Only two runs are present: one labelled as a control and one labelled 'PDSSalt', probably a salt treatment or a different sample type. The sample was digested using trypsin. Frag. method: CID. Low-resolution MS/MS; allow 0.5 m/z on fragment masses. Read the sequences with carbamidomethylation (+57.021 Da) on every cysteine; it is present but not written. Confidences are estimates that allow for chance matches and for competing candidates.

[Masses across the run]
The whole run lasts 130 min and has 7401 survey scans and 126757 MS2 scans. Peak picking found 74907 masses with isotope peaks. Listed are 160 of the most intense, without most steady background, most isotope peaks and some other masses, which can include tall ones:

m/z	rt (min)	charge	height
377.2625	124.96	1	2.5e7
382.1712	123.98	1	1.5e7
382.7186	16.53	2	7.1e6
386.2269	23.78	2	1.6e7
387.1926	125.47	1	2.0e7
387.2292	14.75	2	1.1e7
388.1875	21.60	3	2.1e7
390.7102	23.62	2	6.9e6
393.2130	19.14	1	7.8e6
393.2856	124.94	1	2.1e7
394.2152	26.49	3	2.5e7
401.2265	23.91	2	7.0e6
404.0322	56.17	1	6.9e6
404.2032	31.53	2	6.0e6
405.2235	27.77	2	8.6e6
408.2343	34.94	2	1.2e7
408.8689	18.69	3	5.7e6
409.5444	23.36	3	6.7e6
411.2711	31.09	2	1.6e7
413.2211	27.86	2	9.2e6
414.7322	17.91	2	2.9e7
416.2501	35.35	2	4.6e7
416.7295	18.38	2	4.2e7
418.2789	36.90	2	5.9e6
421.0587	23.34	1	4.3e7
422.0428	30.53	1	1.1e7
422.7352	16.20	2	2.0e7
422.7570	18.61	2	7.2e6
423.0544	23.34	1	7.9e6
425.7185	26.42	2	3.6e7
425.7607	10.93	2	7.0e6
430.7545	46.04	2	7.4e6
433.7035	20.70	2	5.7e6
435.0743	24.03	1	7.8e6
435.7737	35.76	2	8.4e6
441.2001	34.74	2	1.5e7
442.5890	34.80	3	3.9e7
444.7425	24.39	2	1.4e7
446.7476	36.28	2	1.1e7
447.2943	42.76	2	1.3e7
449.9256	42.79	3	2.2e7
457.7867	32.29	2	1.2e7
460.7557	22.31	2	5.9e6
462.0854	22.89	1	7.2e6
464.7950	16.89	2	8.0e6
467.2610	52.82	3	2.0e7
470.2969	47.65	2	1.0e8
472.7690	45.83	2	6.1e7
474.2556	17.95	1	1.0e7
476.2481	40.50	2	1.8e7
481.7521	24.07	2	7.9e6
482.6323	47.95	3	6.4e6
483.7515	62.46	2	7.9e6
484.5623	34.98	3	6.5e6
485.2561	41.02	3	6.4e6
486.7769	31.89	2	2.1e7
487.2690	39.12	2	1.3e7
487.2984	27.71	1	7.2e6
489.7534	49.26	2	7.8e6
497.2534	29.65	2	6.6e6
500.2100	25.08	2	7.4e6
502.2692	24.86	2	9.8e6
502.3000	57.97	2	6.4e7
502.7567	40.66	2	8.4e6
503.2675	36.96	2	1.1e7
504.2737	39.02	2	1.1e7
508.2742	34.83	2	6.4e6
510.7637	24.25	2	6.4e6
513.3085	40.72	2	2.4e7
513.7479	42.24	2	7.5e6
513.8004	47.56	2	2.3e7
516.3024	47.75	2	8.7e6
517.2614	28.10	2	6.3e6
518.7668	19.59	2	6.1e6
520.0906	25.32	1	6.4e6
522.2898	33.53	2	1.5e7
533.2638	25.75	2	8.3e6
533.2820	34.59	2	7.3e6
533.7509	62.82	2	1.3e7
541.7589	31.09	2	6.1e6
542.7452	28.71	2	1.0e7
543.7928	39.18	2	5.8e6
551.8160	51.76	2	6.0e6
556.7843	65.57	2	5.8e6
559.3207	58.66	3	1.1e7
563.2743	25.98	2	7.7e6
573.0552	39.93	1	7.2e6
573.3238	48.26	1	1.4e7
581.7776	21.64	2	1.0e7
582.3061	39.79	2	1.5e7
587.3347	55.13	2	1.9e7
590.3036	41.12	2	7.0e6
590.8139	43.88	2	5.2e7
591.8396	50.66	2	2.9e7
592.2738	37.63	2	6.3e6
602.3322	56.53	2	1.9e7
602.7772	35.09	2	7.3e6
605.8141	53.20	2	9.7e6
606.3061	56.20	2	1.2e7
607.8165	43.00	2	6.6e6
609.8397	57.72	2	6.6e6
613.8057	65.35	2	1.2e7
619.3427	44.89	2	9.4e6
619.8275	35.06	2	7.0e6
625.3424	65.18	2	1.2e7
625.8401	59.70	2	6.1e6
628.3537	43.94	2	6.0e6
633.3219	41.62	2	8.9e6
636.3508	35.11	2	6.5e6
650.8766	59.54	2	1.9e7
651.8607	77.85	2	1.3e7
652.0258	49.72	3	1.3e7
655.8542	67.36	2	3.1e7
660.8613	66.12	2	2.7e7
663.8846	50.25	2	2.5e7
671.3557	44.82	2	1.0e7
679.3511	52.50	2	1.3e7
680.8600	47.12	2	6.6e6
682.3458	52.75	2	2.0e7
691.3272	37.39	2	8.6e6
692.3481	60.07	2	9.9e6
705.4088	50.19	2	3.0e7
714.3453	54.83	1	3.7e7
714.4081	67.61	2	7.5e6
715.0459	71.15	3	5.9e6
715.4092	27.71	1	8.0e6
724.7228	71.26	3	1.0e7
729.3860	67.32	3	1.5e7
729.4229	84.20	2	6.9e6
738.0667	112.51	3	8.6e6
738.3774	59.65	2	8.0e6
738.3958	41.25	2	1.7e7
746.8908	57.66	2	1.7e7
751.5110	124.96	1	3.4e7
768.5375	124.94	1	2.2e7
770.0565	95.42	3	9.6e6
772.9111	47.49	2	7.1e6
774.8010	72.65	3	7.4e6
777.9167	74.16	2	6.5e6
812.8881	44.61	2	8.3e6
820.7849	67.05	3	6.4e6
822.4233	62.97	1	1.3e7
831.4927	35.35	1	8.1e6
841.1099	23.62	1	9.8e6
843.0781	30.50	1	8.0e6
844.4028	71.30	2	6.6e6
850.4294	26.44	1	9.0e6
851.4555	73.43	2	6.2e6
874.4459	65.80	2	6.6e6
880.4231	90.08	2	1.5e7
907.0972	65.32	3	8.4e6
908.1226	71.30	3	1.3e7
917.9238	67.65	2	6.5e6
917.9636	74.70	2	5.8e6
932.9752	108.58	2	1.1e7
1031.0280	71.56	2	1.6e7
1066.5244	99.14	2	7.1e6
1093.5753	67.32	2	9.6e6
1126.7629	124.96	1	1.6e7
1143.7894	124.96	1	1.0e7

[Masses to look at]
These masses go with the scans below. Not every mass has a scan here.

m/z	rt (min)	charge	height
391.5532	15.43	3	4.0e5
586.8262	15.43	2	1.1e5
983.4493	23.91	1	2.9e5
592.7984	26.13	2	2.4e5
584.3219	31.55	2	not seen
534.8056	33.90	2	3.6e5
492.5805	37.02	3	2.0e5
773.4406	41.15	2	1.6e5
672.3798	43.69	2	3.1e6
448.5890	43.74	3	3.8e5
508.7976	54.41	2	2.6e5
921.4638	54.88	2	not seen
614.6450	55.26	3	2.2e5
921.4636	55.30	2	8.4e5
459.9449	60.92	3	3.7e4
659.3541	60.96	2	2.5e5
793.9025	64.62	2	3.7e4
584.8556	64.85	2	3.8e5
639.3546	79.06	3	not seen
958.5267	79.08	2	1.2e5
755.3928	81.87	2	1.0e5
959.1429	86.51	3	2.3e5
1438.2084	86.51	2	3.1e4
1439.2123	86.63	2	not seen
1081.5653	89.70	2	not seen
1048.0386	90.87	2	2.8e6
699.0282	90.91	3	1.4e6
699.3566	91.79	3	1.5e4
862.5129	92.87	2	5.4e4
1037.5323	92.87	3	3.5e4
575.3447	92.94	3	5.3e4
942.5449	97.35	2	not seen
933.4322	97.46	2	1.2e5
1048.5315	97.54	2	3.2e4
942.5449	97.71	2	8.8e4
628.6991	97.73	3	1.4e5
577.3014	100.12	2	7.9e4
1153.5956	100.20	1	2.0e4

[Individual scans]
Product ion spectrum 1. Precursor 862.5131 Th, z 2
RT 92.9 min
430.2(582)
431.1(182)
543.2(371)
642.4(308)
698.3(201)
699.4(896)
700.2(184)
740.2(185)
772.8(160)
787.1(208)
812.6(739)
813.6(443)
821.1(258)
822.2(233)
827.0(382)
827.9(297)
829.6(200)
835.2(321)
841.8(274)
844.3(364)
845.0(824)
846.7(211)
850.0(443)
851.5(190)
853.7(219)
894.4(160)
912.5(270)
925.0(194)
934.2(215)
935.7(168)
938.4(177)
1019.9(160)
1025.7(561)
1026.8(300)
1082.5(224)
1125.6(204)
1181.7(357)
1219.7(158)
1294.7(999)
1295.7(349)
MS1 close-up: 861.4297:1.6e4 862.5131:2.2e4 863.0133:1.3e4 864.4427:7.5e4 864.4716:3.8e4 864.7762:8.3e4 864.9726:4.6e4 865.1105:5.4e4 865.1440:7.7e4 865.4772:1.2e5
First choice: AIVDSIVTLIGVIPDAK
ID confidence: very strong
Could also be: none
Peak annotations:
y4: 430.2
y5: 543.2
y6: 642.4
y7: 699.4
y8: 812.6
y11: 1125.6
y16^2: 827.0
b7: 698.3
b9: 912.5
b10: 1025.7
b11: 1082.5
b12: 1181.7
b13: 1294.7
b9-H2O: 894.4
precursor-H2O^2: 853.7
y4 M+1: 431.1
y7 M+1: 700.2
y8 M+1: 813.6
b10 M+1: 1026.8
b13 M+1: 1295.7

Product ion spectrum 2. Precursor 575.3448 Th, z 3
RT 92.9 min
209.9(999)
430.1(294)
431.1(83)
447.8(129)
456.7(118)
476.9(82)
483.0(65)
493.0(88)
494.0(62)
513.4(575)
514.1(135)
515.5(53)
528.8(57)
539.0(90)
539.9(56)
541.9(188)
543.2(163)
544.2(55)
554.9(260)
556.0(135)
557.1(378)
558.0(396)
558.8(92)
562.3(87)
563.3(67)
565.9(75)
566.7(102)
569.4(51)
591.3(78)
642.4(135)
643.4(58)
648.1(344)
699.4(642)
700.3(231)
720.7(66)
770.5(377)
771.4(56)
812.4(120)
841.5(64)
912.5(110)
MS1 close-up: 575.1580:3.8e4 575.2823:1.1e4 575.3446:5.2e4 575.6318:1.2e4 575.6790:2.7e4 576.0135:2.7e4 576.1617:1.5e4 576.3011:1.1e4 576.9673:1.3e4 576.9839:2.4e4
Same neutral mass as scan 1, in a different charge state and at about the same time. The peaks in common include that scan's b9, y4, y5, y6, y7 and y8.
First choice: AIVDSIVTLIGVIPDAK
ID confidence: very strong
Could also be: none
Peak annotations:
y4: 430.1
y5: 543.2
y6: 642.4
y7: 699.4
y8: 812.4
y15^2: 770.5
b9: 912.5
b9^2: 456.7
b10^2: 513.4
b11^2: 541.9
b12^2: 591.3
b13^2: 648.1
b9-H2O^2: 447.8
precursor-H2O^3: 569.4
y4 M+1: 431.1
y5 M+1: 544.2
y6 M+1: 643.4
y7 M+1: 700.3

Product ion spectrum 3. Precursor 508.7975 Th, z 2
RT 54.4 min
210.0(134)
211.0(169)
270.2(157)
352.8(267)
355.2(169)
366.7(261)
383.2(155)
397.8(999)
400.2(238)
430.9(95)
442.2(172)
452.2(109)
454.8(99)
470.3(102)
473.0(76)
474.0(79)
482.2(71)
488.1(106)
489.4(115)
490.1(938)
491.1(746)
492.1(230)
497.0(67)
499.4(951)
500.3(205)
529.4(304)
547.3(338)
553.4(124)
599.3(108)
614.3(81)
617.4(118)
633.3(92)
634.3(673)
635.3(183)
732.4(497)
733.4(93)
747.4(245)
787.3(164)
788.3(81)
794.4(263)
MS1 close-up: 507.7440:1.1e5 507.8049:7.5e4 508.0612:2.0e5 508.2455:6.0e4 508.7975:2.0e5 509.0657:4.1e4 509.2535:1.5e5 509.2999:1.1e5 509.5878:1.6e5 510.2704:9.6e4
First choice: VGLLSFPQR
ID confidence: very strong
Could also be: none
Peak annotations:
y3: 400.2
y4: 547.3
y5: 634.3
y6: 747.4
y7^2: 430.9
b3: 270.2
b4: 383.2
b5: 470.3
b6: 617.4
b5-H2O: 452.2
b6-H2O: 599.3
a4: 355.2
precursor-H2O^2: 499.4
y5 M+1: 635.3

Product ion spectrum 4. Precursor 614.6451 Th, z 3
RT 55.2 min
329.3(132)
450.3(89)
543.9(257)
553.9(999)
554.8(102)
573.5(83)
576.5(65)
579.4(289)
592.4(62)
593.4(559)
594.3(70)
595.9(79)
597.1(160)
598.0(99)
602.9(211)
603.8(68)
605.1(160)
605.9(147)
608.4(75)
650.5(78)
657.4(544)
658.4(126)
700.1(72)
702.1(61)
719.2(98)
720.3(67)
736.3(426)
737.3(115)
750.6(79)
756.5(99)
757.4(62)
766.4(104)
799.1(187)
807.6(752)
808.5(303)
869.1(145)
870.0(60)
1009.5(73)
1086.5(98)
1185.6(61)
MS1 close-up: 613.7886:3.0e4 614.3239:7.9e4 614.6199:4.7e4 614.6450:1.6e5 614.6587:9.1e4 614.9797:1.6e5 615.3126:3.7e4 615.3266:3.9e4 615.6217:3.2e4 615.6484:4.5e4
First choice: CGINYQPPGVVPGGDLAK
ID confidence: strong
Could also be: none
Peak annotations:
y7: 657.4
y7^2: 329.3
y11: 1009.5
y12^2: 553.9
b5: 608.4
b6: 736.3
b10: 1086.5
b10^2: 543.9
b11: 1185.6
b11^2: 593.4
b6-NH3: 719.2
y7 M+1: 658.4
b6 M+1: 737.3

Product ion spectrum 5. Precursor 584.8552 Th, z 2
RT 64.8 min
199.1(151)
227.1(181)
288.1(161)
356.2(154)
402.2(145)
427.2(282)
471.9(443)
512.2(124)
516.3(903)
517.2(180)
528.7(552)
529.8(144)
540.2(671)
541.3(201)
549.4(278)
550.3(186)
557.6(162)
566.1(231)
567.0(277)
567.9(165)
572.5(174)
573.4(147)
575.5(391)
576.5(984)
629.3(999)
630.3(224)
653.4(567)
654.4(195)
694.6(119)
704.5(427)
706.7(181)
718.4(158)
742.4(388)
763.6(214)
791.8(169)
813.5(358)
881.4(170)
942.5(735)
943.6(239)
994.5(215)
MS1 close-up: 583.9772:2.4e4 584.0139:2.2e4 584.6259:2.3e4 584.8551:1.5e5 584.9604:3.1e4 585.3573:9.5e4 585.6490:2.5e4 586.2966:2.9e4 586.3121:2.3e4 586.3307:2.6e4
First choice: LIEALLNNIR
ID confidence: very strong
Could also be: none
Peak annotations:
y2: 288.1
y3: 402.2
y4: 516.3
y5: 629.3
y6: 742.4
y7: 813.5
y8: 942.5
y8^2: 471.9
y9^2: 528.7
b2: 227.1
b3: 356.2
b4: 427.2
b5: 540.2
b6: 653.4
b8: 881.4
b9: 994.5
a2: 199.1
precursor-H2O^2: 575.5
y4 M+1: 517.2
b5 M+1: 541.3
y5 M+1: 630.3
b6 M+1: 654.4
y8 M+1: 943.6

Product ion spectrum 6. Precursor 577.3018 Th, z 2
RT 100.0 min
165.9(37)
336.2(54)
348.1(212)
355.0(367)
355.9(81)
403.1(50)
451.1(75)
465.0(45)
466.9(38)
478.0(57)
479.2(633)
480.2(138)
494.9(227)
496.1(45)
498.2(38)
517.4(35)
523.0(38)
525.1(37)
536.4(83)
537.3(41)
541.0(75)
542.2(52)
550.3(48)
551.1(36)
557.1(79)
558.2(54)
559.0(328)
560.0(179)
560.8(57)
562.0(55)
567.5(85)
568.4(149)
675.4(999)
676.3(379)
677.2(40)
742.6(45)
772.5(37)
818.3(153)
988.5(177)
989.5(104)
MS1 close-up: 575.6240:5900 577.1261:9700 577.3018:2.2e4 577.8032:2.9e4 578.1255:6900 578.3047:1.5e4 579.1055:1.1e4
First choice: SFLMPIEGIF
ID confidence: very strong
Could also be: none
Peak annotations:
y1: 165.9
y3: 336.2
y6: 675.4
b3: 348.1
b4: 479.2
b7: 818.3
b9: 988.5
precursor-H2O^2: 568.4
b4 M+1: 480.2
y6 M+1: 676.3
b9 M+1: 989.5

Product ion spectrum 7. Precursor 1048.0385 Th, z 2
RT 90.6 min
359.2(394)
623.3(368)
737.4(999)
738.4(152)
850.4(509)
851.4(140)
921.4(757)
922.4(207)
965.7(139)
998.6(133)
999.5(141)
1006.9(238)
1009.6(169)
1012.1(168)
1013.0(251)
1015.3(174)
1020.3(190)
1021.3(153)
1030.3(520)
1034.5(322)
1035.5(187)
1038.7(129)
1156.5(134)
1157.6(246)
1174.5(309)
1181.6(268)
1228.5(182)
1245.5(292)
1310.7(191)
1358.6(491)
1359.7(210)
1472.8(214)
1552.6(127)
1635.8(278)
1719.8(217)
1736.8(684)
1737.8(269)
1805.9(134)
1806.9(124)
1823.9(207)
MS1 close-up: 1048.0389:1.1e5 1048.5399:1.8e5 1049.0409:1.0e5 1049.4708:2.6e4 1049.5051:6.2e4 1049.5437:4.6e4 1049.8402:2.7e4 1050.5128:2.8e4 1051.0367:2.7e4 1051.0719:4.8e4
First choice: LNTDVLEEFLALNYTSPR
ID confidence: very strong
Could also be: none
Peak annotations:
y3: 359.2
y5: 623.3
y6: 737.4
y7: 850.4
y8: 921.4
y9: 1034.5
y10: 1181.6
y11: 1310.7
b10: 1174.5
b11: 1245.5
b12: 1358.6
b13: 1472.8
b14: 1635.8
b15: 1736.8
b16: 1823.9
b10-H2O: 1156.5
b10-NH3: 1157.6
b11-NH3: 1228.5
b15-NH3: 1719.8
b16-H2O: 1805.9
y6 M+1: 738.4
y7 M+1: 851.4
y8 M+1: 922.4
y9 M+1: 1035.5
b12 M+1: 1359.7
b15 M+1: 1737.8

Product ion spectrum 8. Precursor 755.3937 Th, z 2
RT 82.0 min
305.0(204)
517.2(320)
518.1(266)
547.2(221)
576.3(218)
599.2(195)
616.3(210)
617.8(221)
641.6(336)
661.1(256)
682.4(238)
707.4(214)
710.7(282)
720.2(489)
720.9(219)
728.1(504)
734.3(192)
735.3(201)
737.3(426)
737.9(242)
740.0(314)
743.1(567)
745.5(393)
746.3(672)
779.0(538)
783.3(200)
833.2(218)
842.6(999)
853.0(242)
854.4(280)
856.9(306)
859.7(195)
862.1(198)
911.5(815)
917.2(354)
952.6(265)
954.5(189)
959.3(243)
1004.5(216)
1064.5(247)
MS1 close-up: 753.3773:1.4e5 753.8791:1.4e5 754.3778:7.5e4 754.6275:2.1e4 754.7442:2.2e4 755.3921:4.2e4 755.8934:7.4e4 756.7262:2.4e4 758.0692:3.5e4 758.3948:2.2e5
First choice: DLLGSLGSLDFSTGK
ID confidence: strong
Could also be: none
Peak annotations:
y3: 305.0
y8: 854.4
y9: 911.5
y13^2: 641.6
b6: 599.2
precursor-H2O^2: 746.3

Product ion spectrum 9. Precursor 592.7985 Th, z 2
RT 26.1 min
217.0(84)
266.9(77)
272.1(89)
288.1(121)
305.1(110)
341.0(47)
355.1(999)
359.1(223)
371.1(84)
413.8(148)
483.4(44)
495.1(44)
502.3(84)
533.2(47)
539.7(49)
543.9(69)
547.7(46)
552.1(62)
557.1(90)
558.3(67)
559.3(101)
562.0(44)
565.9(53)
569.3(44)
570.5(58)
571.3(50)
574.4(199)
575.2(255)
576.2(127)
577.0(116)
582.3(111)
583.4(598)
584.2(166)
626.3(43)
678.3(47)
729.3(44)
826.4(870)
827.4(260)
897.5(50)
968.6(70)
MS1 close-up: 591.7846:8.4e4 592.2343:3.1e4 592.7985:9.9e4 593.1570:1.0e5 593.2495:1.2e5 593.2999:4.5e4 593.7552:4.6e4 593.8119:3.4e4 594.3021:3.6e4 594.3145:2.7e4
First choice: TDAAPVATDAPR
ID confidence: very strong
Could also be: none
Peak annotations:
y2: 272.1
y5: 559.3
y7: 729.3
y8: 826.4
y8^2: 413.8
y9: 897.5
y10: 968.6
b2: 217.0
b3: 288.1
b4: 359.1
b7: 626.3
y11-H2O^2: 533.2
b4-H2O: 341.0
precursor-H2O^2: 583.4
y8 M+1: 827.4

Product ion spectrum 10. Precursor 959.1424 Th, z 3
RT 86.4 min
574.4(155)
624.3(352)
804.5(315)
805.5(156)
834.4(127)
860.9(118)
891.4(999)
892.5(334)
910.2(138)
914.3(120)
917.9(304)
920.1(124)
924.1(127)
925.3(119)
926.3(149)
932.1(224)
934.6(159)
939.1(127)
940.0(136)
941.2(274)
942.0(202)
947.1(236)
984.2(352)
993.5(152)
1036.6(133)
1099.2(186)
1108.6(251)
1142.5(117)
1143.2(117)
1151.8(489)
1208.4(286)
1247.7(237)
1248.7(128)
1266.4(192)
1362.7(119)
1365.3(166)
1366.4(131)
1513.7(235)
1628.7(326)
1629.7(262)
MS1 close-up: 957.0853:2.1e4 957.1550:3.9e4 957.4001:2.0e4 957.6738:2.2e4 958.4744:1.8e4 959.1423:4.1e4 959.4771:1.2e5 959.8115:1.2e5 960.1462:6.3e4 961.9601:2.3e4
First choice: SLFLLSGGGNDFSAFDPSTASPQAYVVK
ID confidence: strong
Could also be: none
Peak annotations:
y7: 804.5
y8: 891.4
y12: 1247.7
y12^2: 624.3
y13: 1362.7
y16^2: 834.4
y23^2: 1151.8
y24^2: 1208.4
b5: 574.4
b15: 1513.7
b16: 1628.7
b21^2: 1036.6
b25^2: 1266.4
b27^2: 1365.3
y22-H2O^2: 1099.2
y23-H2O^2: 1142.5
b20-H2O^2: 984.2
y7 M+1: 805.5
y8 M+1: 892.5
y12 M+1: 1248.7
b16 M+1: 1629.7

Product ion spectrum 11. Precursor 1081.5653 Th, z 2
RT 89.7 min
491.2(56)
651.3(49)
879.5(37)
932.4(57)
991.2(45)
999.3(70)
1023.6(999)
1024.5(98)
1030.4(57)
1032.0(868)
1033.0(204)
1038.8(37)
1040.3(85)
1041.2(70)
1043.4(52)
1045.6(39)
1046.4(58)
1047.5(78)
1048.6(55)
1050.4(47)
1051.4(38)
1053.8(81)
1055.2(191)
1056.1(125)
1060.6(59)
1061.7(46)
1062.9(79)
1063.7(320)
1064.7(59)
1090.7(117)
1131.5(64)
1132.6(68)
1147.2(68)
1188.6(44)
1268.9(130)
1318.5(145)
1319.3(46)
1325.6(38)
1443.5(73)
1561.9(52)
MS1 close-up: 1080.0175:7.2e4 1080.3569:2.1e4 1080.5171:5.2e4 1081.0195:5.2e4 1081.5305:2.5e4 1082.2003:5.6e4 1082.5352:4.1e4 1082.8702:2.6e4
First choice: unidentified

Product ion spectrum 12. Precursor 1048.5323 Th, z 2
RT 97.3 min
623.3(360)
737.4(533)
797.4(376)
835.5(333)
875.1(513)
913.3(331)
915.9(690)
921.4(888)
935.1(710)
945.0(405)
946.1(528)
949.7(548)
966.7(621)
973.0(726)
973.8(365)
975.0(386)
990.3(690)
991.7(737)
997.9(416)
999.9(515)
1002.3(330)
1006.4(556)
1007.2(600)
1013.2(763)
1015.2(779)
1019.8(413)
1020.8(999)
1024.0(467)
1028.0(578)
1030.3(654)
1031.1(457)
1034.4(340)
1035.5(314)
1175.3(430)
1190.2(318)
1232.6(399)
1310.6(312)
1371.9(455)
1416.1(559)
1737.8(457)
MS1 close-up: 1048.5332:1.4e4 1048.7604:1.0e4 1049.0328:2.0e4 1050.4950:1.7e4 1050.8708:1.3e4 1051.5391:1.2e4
First choice: LN[Deamidated]TDVLEEFLALNYTSPR
ID confidence: weak
Could also be: none
Peak annotations:
y5: 623.3
y6: 737.4
y8: 921.4
y9: 1034.4
y11: 1310.6
b10: 1175.3
b15: 1737.8

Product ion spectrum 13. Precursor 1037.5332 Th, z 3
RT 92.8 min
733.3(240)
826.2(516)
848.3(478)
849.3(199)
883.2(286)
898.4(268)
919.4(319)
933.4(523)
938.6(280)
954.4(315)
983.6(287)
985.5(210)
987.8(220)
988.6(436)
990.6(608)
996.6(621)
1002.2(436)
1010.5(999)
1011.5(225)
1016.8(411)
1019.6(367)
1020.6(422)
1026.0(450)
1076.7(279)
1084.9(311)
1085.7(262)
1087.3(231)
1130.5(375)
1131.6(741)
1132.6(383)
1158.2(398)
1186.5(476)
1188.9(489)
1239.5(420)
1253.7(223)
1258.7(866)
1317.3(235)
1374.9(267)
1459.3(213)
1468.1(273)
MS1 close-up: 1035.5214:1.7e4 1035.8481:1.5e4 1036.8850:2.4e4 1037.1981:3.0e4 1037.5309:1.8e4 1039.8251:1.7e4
First choice: SMGAIFQNHLQAVLPAILDGLADENESVR picked at isotope +2
ID confidence: moderate
Could also be: none
Peak annotations:
y6: 733.3
y7: 848.3
y8: 919.4
y21^2: 1130.5
b19^2: 1010.5
b22^2: 1131.6
b23^2: 1188.9
b26^2: 1374.9
b28^2: 1468.1

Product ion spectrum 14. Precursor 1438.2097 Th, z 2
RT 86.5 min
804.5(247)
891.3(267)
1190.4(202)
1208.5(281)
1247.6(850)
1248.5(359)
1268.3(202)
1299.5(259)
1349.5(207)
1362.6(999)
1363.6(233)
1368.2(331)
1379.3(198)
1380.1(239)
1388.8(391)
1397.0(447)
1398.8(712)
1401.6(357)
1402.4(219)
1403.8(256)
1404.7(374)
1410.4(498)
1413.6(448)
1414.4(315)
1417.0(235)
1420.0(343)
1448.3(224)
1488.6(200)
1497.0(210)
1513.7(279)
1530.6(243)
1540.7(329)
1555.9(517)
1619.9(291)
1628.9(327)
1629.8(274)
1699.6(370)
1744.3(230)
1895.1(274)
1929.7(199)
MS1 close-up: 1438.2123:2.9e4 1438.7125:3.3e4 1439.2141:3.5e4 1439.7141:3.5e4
The same neutral mass as scan 10, in a different charge state and at about the same time. Recurring here: that scan's b15, b16, y7, y8, y12 and y13.
First choice: SLFLLSGGGNDFSAFDPSTASPQAYVVK
ID confidence: weak
Could also be: none
Peak annotations:
y7: 804.5
y8: 891.3
y12: 1247.6
y13: 1362.6
y18: 1929.7
b12: 1208.5
b15: 1513.7
b16: 1628.9
b12-H2O: 1190.4
b14-NH3: 1349.5
y12 M+1: 1248.5
y13 M+1: 1363.6
b16 M+1: 1629.8

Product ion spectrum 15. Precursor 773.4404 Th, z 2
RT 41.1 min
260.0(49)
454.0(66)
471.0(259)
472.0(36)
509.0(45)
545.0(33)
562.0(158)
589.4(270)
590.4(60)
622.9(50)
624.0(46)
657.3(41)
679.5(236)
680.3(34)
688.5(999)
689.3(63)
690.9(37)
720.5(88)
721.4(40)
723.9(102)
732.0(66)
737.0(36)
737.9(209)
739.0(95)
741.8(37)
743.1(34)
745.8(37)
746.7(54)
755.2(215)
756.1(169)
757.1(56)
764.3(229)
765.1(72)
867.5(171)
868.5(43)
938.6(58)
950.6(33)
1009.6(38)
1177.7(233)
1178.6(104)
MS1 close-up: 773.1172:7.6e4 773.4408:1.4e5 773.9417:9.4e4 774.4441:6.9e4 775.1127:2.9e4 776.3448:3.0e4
First choice: VAPTPAAAPVAAASPVR
ID confidence: strong
Could also be: none
Peak annotations:
y9: 867.5
y10: 938.6
y11: 1009.6
y13: 1177.7
y13^2: 589.4
y15^2: 688.5
y16^2: 723.9
b8: 679.5
precursor-H2O^2: 764.3
b8 M+1: 680.3
y9 M+1: 868.5
y13 M+1: 1178.6

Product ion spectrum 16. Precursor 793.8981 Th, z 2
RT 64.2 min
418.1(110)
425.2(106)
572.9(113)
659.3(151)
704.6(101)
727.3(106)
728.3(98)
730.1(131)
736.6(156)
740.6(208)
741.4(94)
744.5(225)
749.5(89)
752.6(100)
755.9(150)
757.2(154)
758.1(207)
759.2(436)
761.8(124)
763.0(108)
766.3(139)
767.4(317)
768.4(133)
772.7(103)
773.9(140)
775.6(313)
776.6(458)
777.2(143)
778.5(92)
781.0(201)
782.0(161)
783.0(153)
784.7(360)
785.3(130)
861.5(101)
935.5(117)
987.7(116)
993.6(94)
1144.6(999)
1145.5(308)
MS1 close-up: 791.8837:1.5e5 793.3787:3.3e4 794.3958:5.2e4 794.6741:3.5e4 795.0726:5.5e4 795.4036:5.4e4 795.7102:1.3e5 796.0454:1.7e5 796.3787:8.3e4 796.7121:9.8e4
First choice: LESLPADMAAAVEGGR
ID confidence: strong
Could also be: none
Peak annotations:
y4: 418.1
y7: 659.3
y8: 730.1
y9: 861.5
y12: 1144.6
y12^2: 572.9
b4-H2O: 425.2
precursor-H2O^2: 784.7
y12 M+1: 1145.5

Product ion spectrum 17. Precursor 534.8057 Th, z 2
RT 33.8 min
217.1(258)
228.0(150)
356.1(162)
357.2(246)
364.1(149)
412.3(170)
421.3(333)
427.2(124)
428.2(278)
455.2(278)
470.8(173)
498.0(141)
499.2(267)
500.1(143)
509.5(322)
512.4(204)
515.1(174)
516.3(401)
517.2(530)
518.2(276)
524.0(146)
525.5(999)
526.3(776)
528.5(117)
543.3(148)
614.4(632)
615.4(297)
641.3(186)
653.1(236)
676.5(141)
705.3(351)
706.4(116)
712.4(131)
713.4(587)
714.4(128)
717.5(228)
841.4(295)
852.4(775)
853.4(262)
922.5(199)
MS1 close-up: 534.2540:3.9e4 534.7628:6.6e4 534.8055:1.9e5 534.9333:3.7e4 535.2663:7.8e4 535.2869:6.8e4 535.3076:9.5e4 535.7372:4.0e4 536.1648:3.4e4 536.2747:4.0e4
First choice: AGVQVADAPIK
ID confidence: very strong
Could also be: none
Peak annotations:
y3: 357.2
y4: 428.2
y5: 543.3
y6: 614.4
y7: 713.4
y8: 841.4
y8^2: 421.3
y9^2: 470.8
y10^2: 499.2
b3: 228.0
b4: 356.1
b5: 455.2
b7: 641.3
b8: 712.4
b10: 922.5
precursor-H2O^2: 525.5
y6 M+1: 615.4
y7 M+1: 714.4

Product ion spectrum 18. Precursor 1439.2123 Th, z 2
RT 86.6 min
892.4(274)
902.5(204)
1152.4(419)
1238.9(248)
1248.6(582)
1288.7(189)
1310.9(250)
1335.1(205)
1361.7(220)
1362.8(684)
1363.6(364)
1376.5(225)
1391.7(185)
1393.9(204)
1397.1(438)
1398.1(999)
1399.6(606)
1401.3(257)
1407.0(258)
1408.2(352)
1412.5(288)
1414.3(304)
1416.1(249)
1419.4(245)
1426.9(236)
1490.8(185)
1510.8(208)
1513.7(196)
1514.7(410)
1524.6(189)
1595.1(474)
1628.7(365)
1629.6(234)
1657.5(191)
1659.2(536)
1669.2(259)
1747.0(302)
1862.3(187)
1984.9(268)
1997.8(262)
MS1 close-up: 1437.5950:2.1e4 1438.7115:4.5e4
First choice: no confident match

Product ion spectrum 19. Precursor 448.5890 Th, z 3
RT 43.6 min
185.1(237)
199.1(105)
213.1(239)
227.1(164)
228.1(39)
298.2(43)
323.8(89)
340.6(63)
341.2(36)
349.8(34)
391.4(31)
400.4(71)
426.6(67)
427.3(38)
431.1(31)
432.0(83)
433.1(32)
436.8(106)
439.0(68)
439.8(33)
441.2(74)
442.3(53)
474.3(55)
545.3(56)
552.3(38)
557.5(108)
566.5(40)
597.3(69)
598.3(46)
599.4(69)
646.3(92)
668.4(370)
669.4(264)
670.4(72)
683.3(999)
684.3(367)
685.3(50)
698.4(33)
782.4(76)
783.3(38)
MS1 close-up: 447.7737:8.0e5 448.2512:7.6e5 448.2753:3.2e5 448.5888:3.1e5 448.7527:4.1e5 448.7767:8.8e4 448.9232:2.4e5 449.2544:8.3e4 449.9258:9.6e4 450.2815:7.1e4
First choice: LVDIGTVTAQQAK
ID confidence: very strong
Could also be: none
Peak annotations:
y4: 474.3
y5: 545.3
y6: 646.3
y6^2: 323.8
y11^2: 566.5
b2: 213.1
b4: 441.2
b7: 698.4
b7^2: 349.8
b8^2: 400.4
y11-H2O^2: 557.5
a2: 185.1

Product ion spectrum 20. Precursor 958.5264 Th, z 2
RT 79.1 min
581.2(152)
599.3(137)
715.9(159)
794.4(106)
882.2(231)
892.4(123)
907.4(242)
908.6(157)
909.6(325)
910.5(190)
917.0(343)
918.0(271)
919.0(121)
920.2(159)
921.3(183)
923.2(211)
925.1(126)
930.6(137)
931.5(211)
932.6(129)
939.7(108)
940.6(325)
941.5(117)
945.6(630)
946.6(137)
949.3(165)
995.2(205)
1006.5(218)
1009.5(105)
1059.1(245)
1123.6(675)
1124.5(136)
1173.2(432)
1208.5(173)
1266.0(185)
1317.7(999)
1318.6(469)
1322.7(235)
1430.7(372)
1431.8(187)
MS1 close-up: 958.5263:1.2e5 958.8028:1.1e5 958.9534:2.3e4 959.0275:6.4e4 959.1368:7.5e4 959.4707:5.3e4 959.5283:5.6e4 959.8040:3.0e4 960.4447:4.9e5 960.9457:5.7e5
First choice: GDVTILPTLVINDVQYR
ID confidence: strong
Could also be: none
Peak annotations:
y6: 794.4
y7: 907.4
y8: 1006.5
y11: 1317.7
y12: 1430.7
y12^2: 715.9
b6: 599.3
b9: 910.5
b10: 1009.5
b6-H2O: 581.2
b9-H2O: 892.4
precursor-H2O^2: 949.3
y7 M+1: 908.6
y11 M+1: 1318.6
y12 M+1: 1431.8

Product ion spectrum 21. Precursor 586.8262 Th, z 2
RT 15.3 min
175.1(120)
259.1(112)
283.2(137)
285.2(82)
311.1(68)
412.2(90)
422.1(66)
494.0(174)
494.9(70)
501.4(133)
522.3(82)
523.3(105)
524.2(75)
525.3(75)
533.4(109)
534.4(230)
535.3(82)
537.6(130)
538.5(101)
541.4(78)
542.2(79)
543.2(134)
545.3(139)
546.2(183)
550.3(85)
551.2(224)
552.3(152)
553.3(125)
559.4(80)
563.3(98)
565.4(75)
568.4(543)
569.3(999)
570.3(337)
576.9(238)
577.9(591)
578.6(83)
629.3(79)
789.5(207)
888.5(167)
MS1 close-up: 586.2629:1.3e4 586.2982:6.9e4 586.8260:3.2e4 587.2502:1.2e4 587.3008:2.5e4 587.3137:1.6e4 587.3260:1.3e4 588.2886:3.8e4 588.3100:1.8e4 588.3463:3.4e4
First choice: GQVVCKPGTVK
ID confidence: strong
Could also be: none
Peak annotations:
y5: 501.4
y6: 629.3
y7: 789.5
y8: 888.5
b3: 285.2
precursor-H2O^2: 577.9

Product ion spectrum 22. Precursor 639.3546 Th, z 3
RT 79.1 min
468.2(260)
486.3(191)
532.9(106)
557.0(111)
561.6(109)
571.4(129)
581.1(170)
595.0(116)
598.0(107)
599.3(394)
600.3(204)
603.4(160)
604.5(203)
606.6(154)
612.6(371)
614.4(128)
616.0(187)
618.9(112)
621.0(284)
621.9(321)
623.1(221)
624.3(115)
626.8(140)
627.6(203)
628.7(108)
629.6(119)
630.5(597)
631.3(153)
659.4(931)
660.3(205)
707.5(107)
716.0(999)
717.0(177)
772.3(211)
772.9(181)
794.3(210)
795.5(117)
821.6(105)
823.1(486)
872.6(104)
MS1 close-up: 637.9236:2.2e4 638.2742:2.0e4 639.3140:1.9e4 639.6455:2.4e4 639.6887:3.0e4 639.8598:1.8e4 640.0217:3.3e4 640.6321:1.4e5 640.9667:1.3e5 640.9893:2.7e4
Same neutral mass as scan 20, at another charge and at about the same time. Recurring here: that scan's b6, y6 and y12^2.
First choice: GDVTILPTLVINDVQYR
ID confidence: strong
Could also be: none
Peak annotations:
y6: 794.3
y11^2: 659.4
y12^2: 716.0
y14^2: 823.1
y15^2: 872.6
b5: 486.3
b6: 599.3
b12^2: 618.9
b5-H2O: 468.2
b6 M+1: 600.3

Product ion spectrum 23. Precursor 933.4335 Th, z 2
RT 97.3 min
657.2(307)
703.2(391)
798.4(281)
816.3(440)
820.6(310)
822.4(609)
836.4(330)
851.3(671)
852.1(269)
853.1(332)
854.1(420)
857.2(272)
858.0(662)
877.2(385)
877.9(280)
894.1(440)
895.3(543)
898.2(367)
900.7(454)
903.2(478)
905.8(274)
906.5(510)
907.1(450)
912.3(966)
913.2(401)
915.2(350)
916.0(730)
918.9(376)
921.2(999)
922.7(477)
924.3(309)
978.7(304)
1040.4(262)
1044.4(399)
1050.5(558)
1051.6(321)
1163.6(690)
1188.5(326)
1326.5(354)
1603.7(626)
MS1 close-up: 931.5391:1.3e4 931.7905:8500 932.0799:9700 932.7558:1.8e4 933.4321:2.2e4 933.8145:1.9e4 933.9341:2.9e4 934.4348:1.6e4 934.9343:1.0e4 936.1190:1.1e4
First choice: NDYFYLLDGSSVQTPF
ID confidence: strong
Could also be: none
Peak annotations:
y8: 822.4
y10: 1050.5
y11: 1163.6
y12: 1326.5
b5: 703.2
b6: 816.3
b8: 1044.4
b10: 1188.5
b14: 1603.7
b6-H2O: 798.4
b7-NH3: 912.3
precursor-H2O^2: 924.3
b7-NH3 M+1: 913.2
y10 M+1: 1051.6

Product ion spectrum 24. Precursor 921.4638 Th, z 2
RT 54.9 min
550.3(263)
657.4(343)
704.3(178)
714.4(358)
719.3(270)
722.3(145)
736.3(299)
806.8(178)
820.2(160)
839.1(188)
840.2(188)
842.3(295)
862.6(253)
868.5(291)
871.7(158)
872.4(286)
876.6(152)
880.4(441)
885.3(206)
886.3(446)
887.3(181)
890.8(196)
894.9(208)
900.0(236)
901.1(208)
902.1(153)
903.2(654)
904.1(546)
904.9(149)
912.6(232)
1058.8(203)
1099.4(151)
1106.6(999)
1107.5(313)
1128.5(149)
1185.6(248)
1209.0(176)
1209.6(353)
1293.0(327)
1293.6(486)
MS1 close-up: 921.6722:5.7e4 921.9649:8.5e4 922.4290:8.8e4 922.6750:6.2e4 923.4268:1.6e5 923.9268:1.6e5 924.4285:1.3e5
Same neutral mass as scan 4, at another charge and at about the same time. Shared peaks include that scan's b6, b11 and y7.
First choice: CGINYQPPGVVPGGDLAK
ID confidence: weak
Could also be: none
Peak annotations:
y7: 657.4
y10: 912.6
y12: 1106.6
b6: 736.3
b11: 1185.6
b6-NH3: 719.3
y12 M+1: 1107.5

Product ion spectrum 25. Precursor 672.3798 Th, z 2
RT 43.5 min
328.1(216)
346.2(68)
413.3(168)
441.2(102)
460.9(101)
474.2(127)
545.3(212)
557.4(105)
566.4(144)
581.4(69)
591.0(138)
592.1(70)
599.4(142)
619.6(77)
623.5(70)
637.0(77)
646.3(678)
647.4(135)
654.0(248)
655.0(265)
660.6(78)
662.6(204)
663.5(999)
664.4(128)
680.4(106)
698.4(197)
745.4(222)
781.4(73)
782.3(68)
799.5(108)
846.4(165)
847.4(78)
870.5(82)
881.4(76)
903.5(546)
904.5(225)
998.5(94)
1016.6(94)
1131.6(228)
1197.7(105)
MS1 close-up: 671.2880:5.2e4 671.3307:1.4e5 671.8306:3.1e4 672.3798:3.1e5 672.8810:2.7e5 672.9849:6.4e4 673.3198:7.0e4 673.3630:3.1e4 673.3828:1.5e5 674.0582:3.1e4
Same neutral mass as scan 19, in a different charge state and at about the same time. Recurring here: that scan's b4, b7, y4, y5, y6 and y11^2.
First choice: LVDIGTVTAQQAK
ID confidence: very strong
Could also be: none
Peak annotations:
y3: 346.2
y4: 474.2
y5: 545.3
y6: 646.3
y7: 745.4
y8: 846.4
y9: 903.5
y10: 1016.6
y11: 1131.6
y11^2: 566.4
b3: 328.1
b4: 441.2
b6: 599.4
b7: 698.4
b8: 799.5
b9: 870.5
b10: 998.5
b12: 1197.7
y11-H2O^2: 557.4
b6-H2O: 581.4
b7-H2O: 680.4
b8-H2O: 781.4
a4: 413.3
precursor-H2O^2: 663.5
y6 M+1: 647.4
y8 M+1: 847.4
y9 M+1: 904.5

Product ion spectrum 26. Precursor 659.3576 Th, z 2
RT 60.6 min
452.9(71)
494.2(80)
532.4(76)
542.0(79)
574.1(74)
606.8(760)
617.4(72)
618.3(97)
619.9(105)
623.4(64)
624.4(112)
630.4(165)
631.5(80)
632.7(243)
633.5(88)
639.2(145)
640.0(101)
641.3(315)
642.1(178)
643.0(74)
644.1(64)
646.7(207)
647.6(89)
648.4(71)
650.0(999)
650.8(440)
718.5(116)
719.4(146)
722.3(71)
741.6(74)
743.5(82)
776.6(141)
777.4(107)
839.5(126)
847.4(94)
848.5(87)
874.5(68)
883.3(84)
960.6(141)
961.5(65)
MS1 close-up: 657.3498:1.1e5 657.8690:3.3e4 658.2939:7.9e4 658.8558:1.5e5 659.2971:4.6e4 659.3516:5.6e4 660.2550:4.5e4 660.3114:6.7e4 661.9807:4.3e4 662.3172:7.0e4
First choice: QDILETESLLR picked at isotope +1
ID confidence: moderate
Could also be: none
Peak annotations:
y5: 617.4
y6: 718.5
y7: 847.4
y8: 960.6
precursor-H2O^2: 650.0
y8 M+1: 961.5

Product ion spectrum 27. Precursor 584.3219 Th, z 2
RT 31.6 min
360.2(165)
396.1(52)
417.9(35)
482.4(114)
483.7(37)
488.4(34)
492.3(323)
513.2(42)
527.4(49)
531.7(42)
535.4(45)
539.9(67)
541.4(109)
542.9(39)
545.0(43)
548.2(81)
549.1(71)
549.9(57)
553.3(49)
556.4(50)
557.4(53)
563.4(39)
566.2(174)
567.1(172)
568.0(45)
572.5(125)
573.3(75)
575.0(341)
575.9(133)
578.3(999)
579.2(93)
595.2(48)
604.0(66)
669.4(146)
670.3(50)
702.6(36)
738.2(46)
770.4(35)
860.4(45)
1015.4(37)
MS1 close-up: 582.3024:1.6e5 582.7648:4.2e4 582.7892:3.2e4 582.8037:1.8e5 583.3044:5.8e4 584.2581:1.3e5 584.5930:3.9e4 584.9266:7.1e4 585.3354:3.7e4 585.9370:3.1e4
First choice: HGITADVEVVK
ID confidence: very weak
Could also be: none
Peak annotations:
y8: 860.4
b6: 595.2
y5-NH3: 556.4
precursor-H2O^2: 575.0

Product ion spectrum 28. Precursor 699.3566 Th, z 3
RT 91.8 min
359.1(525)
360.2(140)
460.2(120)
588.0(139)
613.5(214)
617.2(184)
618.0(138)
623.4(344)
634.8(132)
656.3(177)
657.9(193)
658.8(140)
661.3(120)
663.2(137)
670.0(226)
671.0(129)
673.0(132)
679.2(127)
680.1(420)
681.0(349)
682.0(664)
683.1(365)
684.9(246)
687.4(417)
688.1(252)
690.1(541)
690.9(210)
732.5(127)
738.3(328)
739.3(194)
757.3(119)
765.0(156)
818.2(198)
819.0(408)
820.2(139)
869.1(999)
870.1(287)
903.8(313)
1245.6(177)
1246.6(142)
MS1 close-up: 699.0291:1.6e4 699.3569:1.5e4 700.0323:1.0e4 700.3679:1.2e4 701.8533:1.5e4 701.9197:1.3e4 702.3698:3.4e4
First choice: LNTDVLEEFLALN[Deamidated]YTSPR
ID confidence: strong
Could also be: none
Peak annotations:
y3: 359.1
y4: 460.2
y6: 738.3
b10^2: 588.0
b11: 1245.6
b12^2: 680.1
b14^2: 819.0
b16-H2O^2: 903.8
a7: 757.3
b11^2 or y5: 623.4
b6 or y11^2: 656.3
y3 M+1: 360.2
y6 M+1: 739.3
b11 M+1: 1246.6

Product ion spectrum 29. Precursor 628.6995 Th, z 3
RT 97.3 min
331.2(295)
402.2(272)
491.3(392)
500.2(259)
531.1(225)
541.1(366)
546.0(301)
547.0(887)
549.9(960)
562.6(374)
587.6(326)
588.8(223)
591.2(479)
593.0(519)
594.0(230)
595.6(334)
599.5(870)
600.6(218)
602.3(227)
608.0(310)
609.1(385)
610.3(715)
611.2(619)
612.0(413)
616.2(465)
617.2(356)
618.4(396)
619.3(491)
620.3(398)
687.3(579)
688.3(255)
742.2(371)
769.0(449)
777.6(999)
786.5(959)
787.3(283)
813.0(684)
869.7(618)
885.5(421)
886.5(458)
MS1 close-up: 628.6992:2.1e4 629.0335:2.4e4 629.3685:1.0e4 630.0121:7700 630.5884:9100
First choice: QAIPFLESLVVADVAALK
ID confidence: strong
Could also be: none
Peak annotations:
y3: 331.2
y4: 402.2
y6: 616.2
y7: 687.3
y9: 885.5
y12^2: 608.0
b8: 886.5
b10^2: 549.9
b11^2: 599.5
b15^2: 777.6
b16^2: 813.0
b9^2 or y10^2: 500.2
y15^2 or y8: 786.5
y7 M+1: 688.3

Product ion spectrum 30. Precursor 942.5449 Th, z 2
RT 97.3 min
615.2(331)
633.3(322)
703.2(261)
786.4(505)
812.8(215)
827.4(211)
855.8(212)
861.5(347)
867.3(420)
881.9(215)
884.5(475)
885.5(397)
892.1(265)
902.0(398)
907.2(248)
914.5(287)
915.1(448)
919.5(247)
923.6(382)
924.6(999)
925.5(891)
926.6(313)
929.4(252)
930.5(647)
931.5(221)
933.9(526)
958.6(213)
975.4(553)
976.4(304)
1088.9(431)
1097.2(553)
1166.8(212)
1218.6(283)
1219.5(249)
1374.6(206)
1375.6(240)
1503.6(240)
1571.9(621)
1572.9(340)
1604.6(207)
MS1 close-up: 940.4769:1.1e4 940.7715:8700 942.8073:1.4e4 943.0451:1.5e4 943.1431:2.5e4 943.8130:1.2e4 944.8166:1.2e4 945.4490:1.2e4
First choice: QAIPFLESLVVADVAALK
ID confidence: weak
Could also be: none
Peak annotations:
y8: 786.4
y9: 885.5
y15: 1571.9
precursor-H2O^2: 933.9
y15 M+1: 1572.9

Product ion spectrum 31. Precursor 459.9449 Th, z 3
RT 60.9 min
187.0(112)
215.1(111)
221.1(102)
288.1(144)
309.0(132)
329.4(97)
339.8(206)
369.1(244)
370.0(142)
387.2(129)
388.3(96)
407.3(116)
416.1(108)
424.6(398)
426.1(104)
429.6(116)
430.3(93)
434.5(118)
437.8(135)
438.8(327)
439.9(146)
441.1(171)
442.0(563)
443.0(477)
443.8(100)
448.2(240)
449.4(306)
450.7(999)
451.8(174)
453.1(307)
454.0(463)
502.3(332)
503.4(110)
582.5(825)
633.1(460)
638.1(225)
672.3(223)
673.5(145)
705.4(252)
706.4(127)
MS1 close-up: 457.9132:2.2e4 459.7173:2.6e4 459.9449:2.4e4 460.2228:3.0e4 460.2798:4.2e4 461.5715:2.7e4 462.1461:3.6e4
First choice: LTLHQIGLDVLR
ID confidence: very strong
Could also be: none
Peak annotations:
y2: 288.1
y3: 387.2
y4: 502.3
y6: 672.3
y10^2: 582.5
y11^2: 633.1
b2: 215.1
b8^2: 438.8
a2: 187.0
precursor-H2O^3: 454.0
y4 M+1: 503.4

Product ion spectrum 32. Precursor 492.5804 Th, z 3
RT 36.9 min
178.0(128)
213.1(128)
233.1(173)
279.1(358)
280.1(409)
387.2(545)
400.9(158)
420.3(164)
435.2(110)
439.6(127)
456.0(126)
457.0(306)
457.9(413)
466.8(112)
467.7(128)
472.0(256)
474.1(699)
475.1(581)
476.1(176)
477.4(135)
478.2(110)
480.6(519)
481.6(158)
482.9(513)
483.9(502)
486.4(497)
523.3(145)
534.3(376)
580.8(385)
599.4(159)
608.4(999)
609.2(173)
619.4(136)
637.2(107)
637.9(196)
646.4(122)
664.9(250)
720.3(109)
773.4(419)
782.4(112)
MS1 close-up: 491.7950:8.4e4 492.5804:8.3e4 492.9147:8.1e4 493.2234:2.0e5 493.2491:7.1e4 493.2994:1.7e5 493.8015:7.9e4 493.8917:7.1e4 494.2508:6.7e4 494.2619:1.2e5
First choice: FLAHVTSGEGSGWK
ID confidence: moderate
Could also be: none
Peak annotations:
y4: 477.4
y5: 534.3
y7: 720.3
y12^2: 608.4
y13^2: 664.9
b9^2: 472.0
y6-NH3: 646.4
y12-H2O^2: 599.4
a2: 233.1

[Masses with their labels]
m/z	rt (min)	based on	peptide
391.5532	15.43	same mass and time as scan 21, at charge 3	GQVVCKPGTVK
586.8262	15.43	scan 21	GQVVCKPGTVK
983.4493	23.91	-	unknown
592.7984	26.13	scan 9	TDAAPVATDAPR
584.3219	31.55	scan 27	HGITADVEVVK (only a guess)
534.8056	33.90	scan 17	AGVQVADAPIK
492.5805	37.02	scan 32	FLAHVTSGEGSGWK (uncertain)
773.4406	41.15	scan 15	VAPTPAAAPVAAASPVR
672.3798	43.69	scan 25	LVDIGTVTAQQAK
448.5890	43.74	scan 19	LVDIGTVTAQQAK
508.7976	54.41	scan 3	VGLLSFPQR
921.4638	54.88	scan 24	CGINYQPPGVVPGGDLAK (uncertain)
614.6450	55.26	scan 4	CGINYQPPGVVPGGDLAK
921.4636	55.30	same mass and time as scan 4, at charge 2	CGINYQPPGVVPGGDLAK
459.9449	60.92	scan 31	LTLHQIGLDVLR
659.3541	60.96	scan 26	QDILETESLLR picked at isotope +1 (uncertain)
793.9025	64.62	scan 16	LESLPADMAAAVEGGR
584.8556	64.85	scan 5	LIEALLNNIR
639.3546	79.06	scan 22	GDVTILPTLVINDVQYR
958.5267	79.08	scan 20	GDVTILPTLVINDVQYR
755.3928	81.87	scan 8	DLLGSLGSLDFSTGK
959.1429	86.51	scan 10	SLFLLSGGGNDFSAFDPSTASPQAYVVK
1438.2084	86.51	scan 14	SLFLLSGGGNDFSAFDPSTASPQAYVVK (uncertain)
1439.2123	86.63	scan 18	unknown
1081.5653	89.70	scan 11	unknown
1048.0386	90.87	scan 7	LNTDVLEEFLALNYTSPR
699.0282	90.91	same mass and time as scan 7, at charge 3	LNTDVLEEFLALNYTSPR
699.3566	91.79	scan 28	LNTDVLEEFLALN[Deamidated]YTSPR
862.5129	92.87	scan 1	AIVDSIVTLIGVIPDAK
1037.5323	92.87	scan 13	SMGAIFQNHLQAVLPAILDGLADENESVR picked at isotope +2 (uncertain)
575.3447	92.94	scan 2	AIVDSIVTLIGVIPDAK
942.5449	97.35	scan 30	QAIPFLESLVVADVAALK (uncertain)
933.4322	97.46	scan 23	NDYFYLLDGSSVQTPF
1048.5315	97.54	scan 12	LN[Deamidated]TDVLEEFLALNYTSPR (only a guess)
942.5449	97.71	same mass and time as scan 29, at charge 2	QAIPFLESLVVADVAALK
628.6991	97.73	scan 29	QAIPFLESLVVADVAALK
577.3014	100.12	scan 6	SFLMPIEGIF
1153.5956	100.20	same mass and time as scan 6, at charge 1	SFLMPIEGIF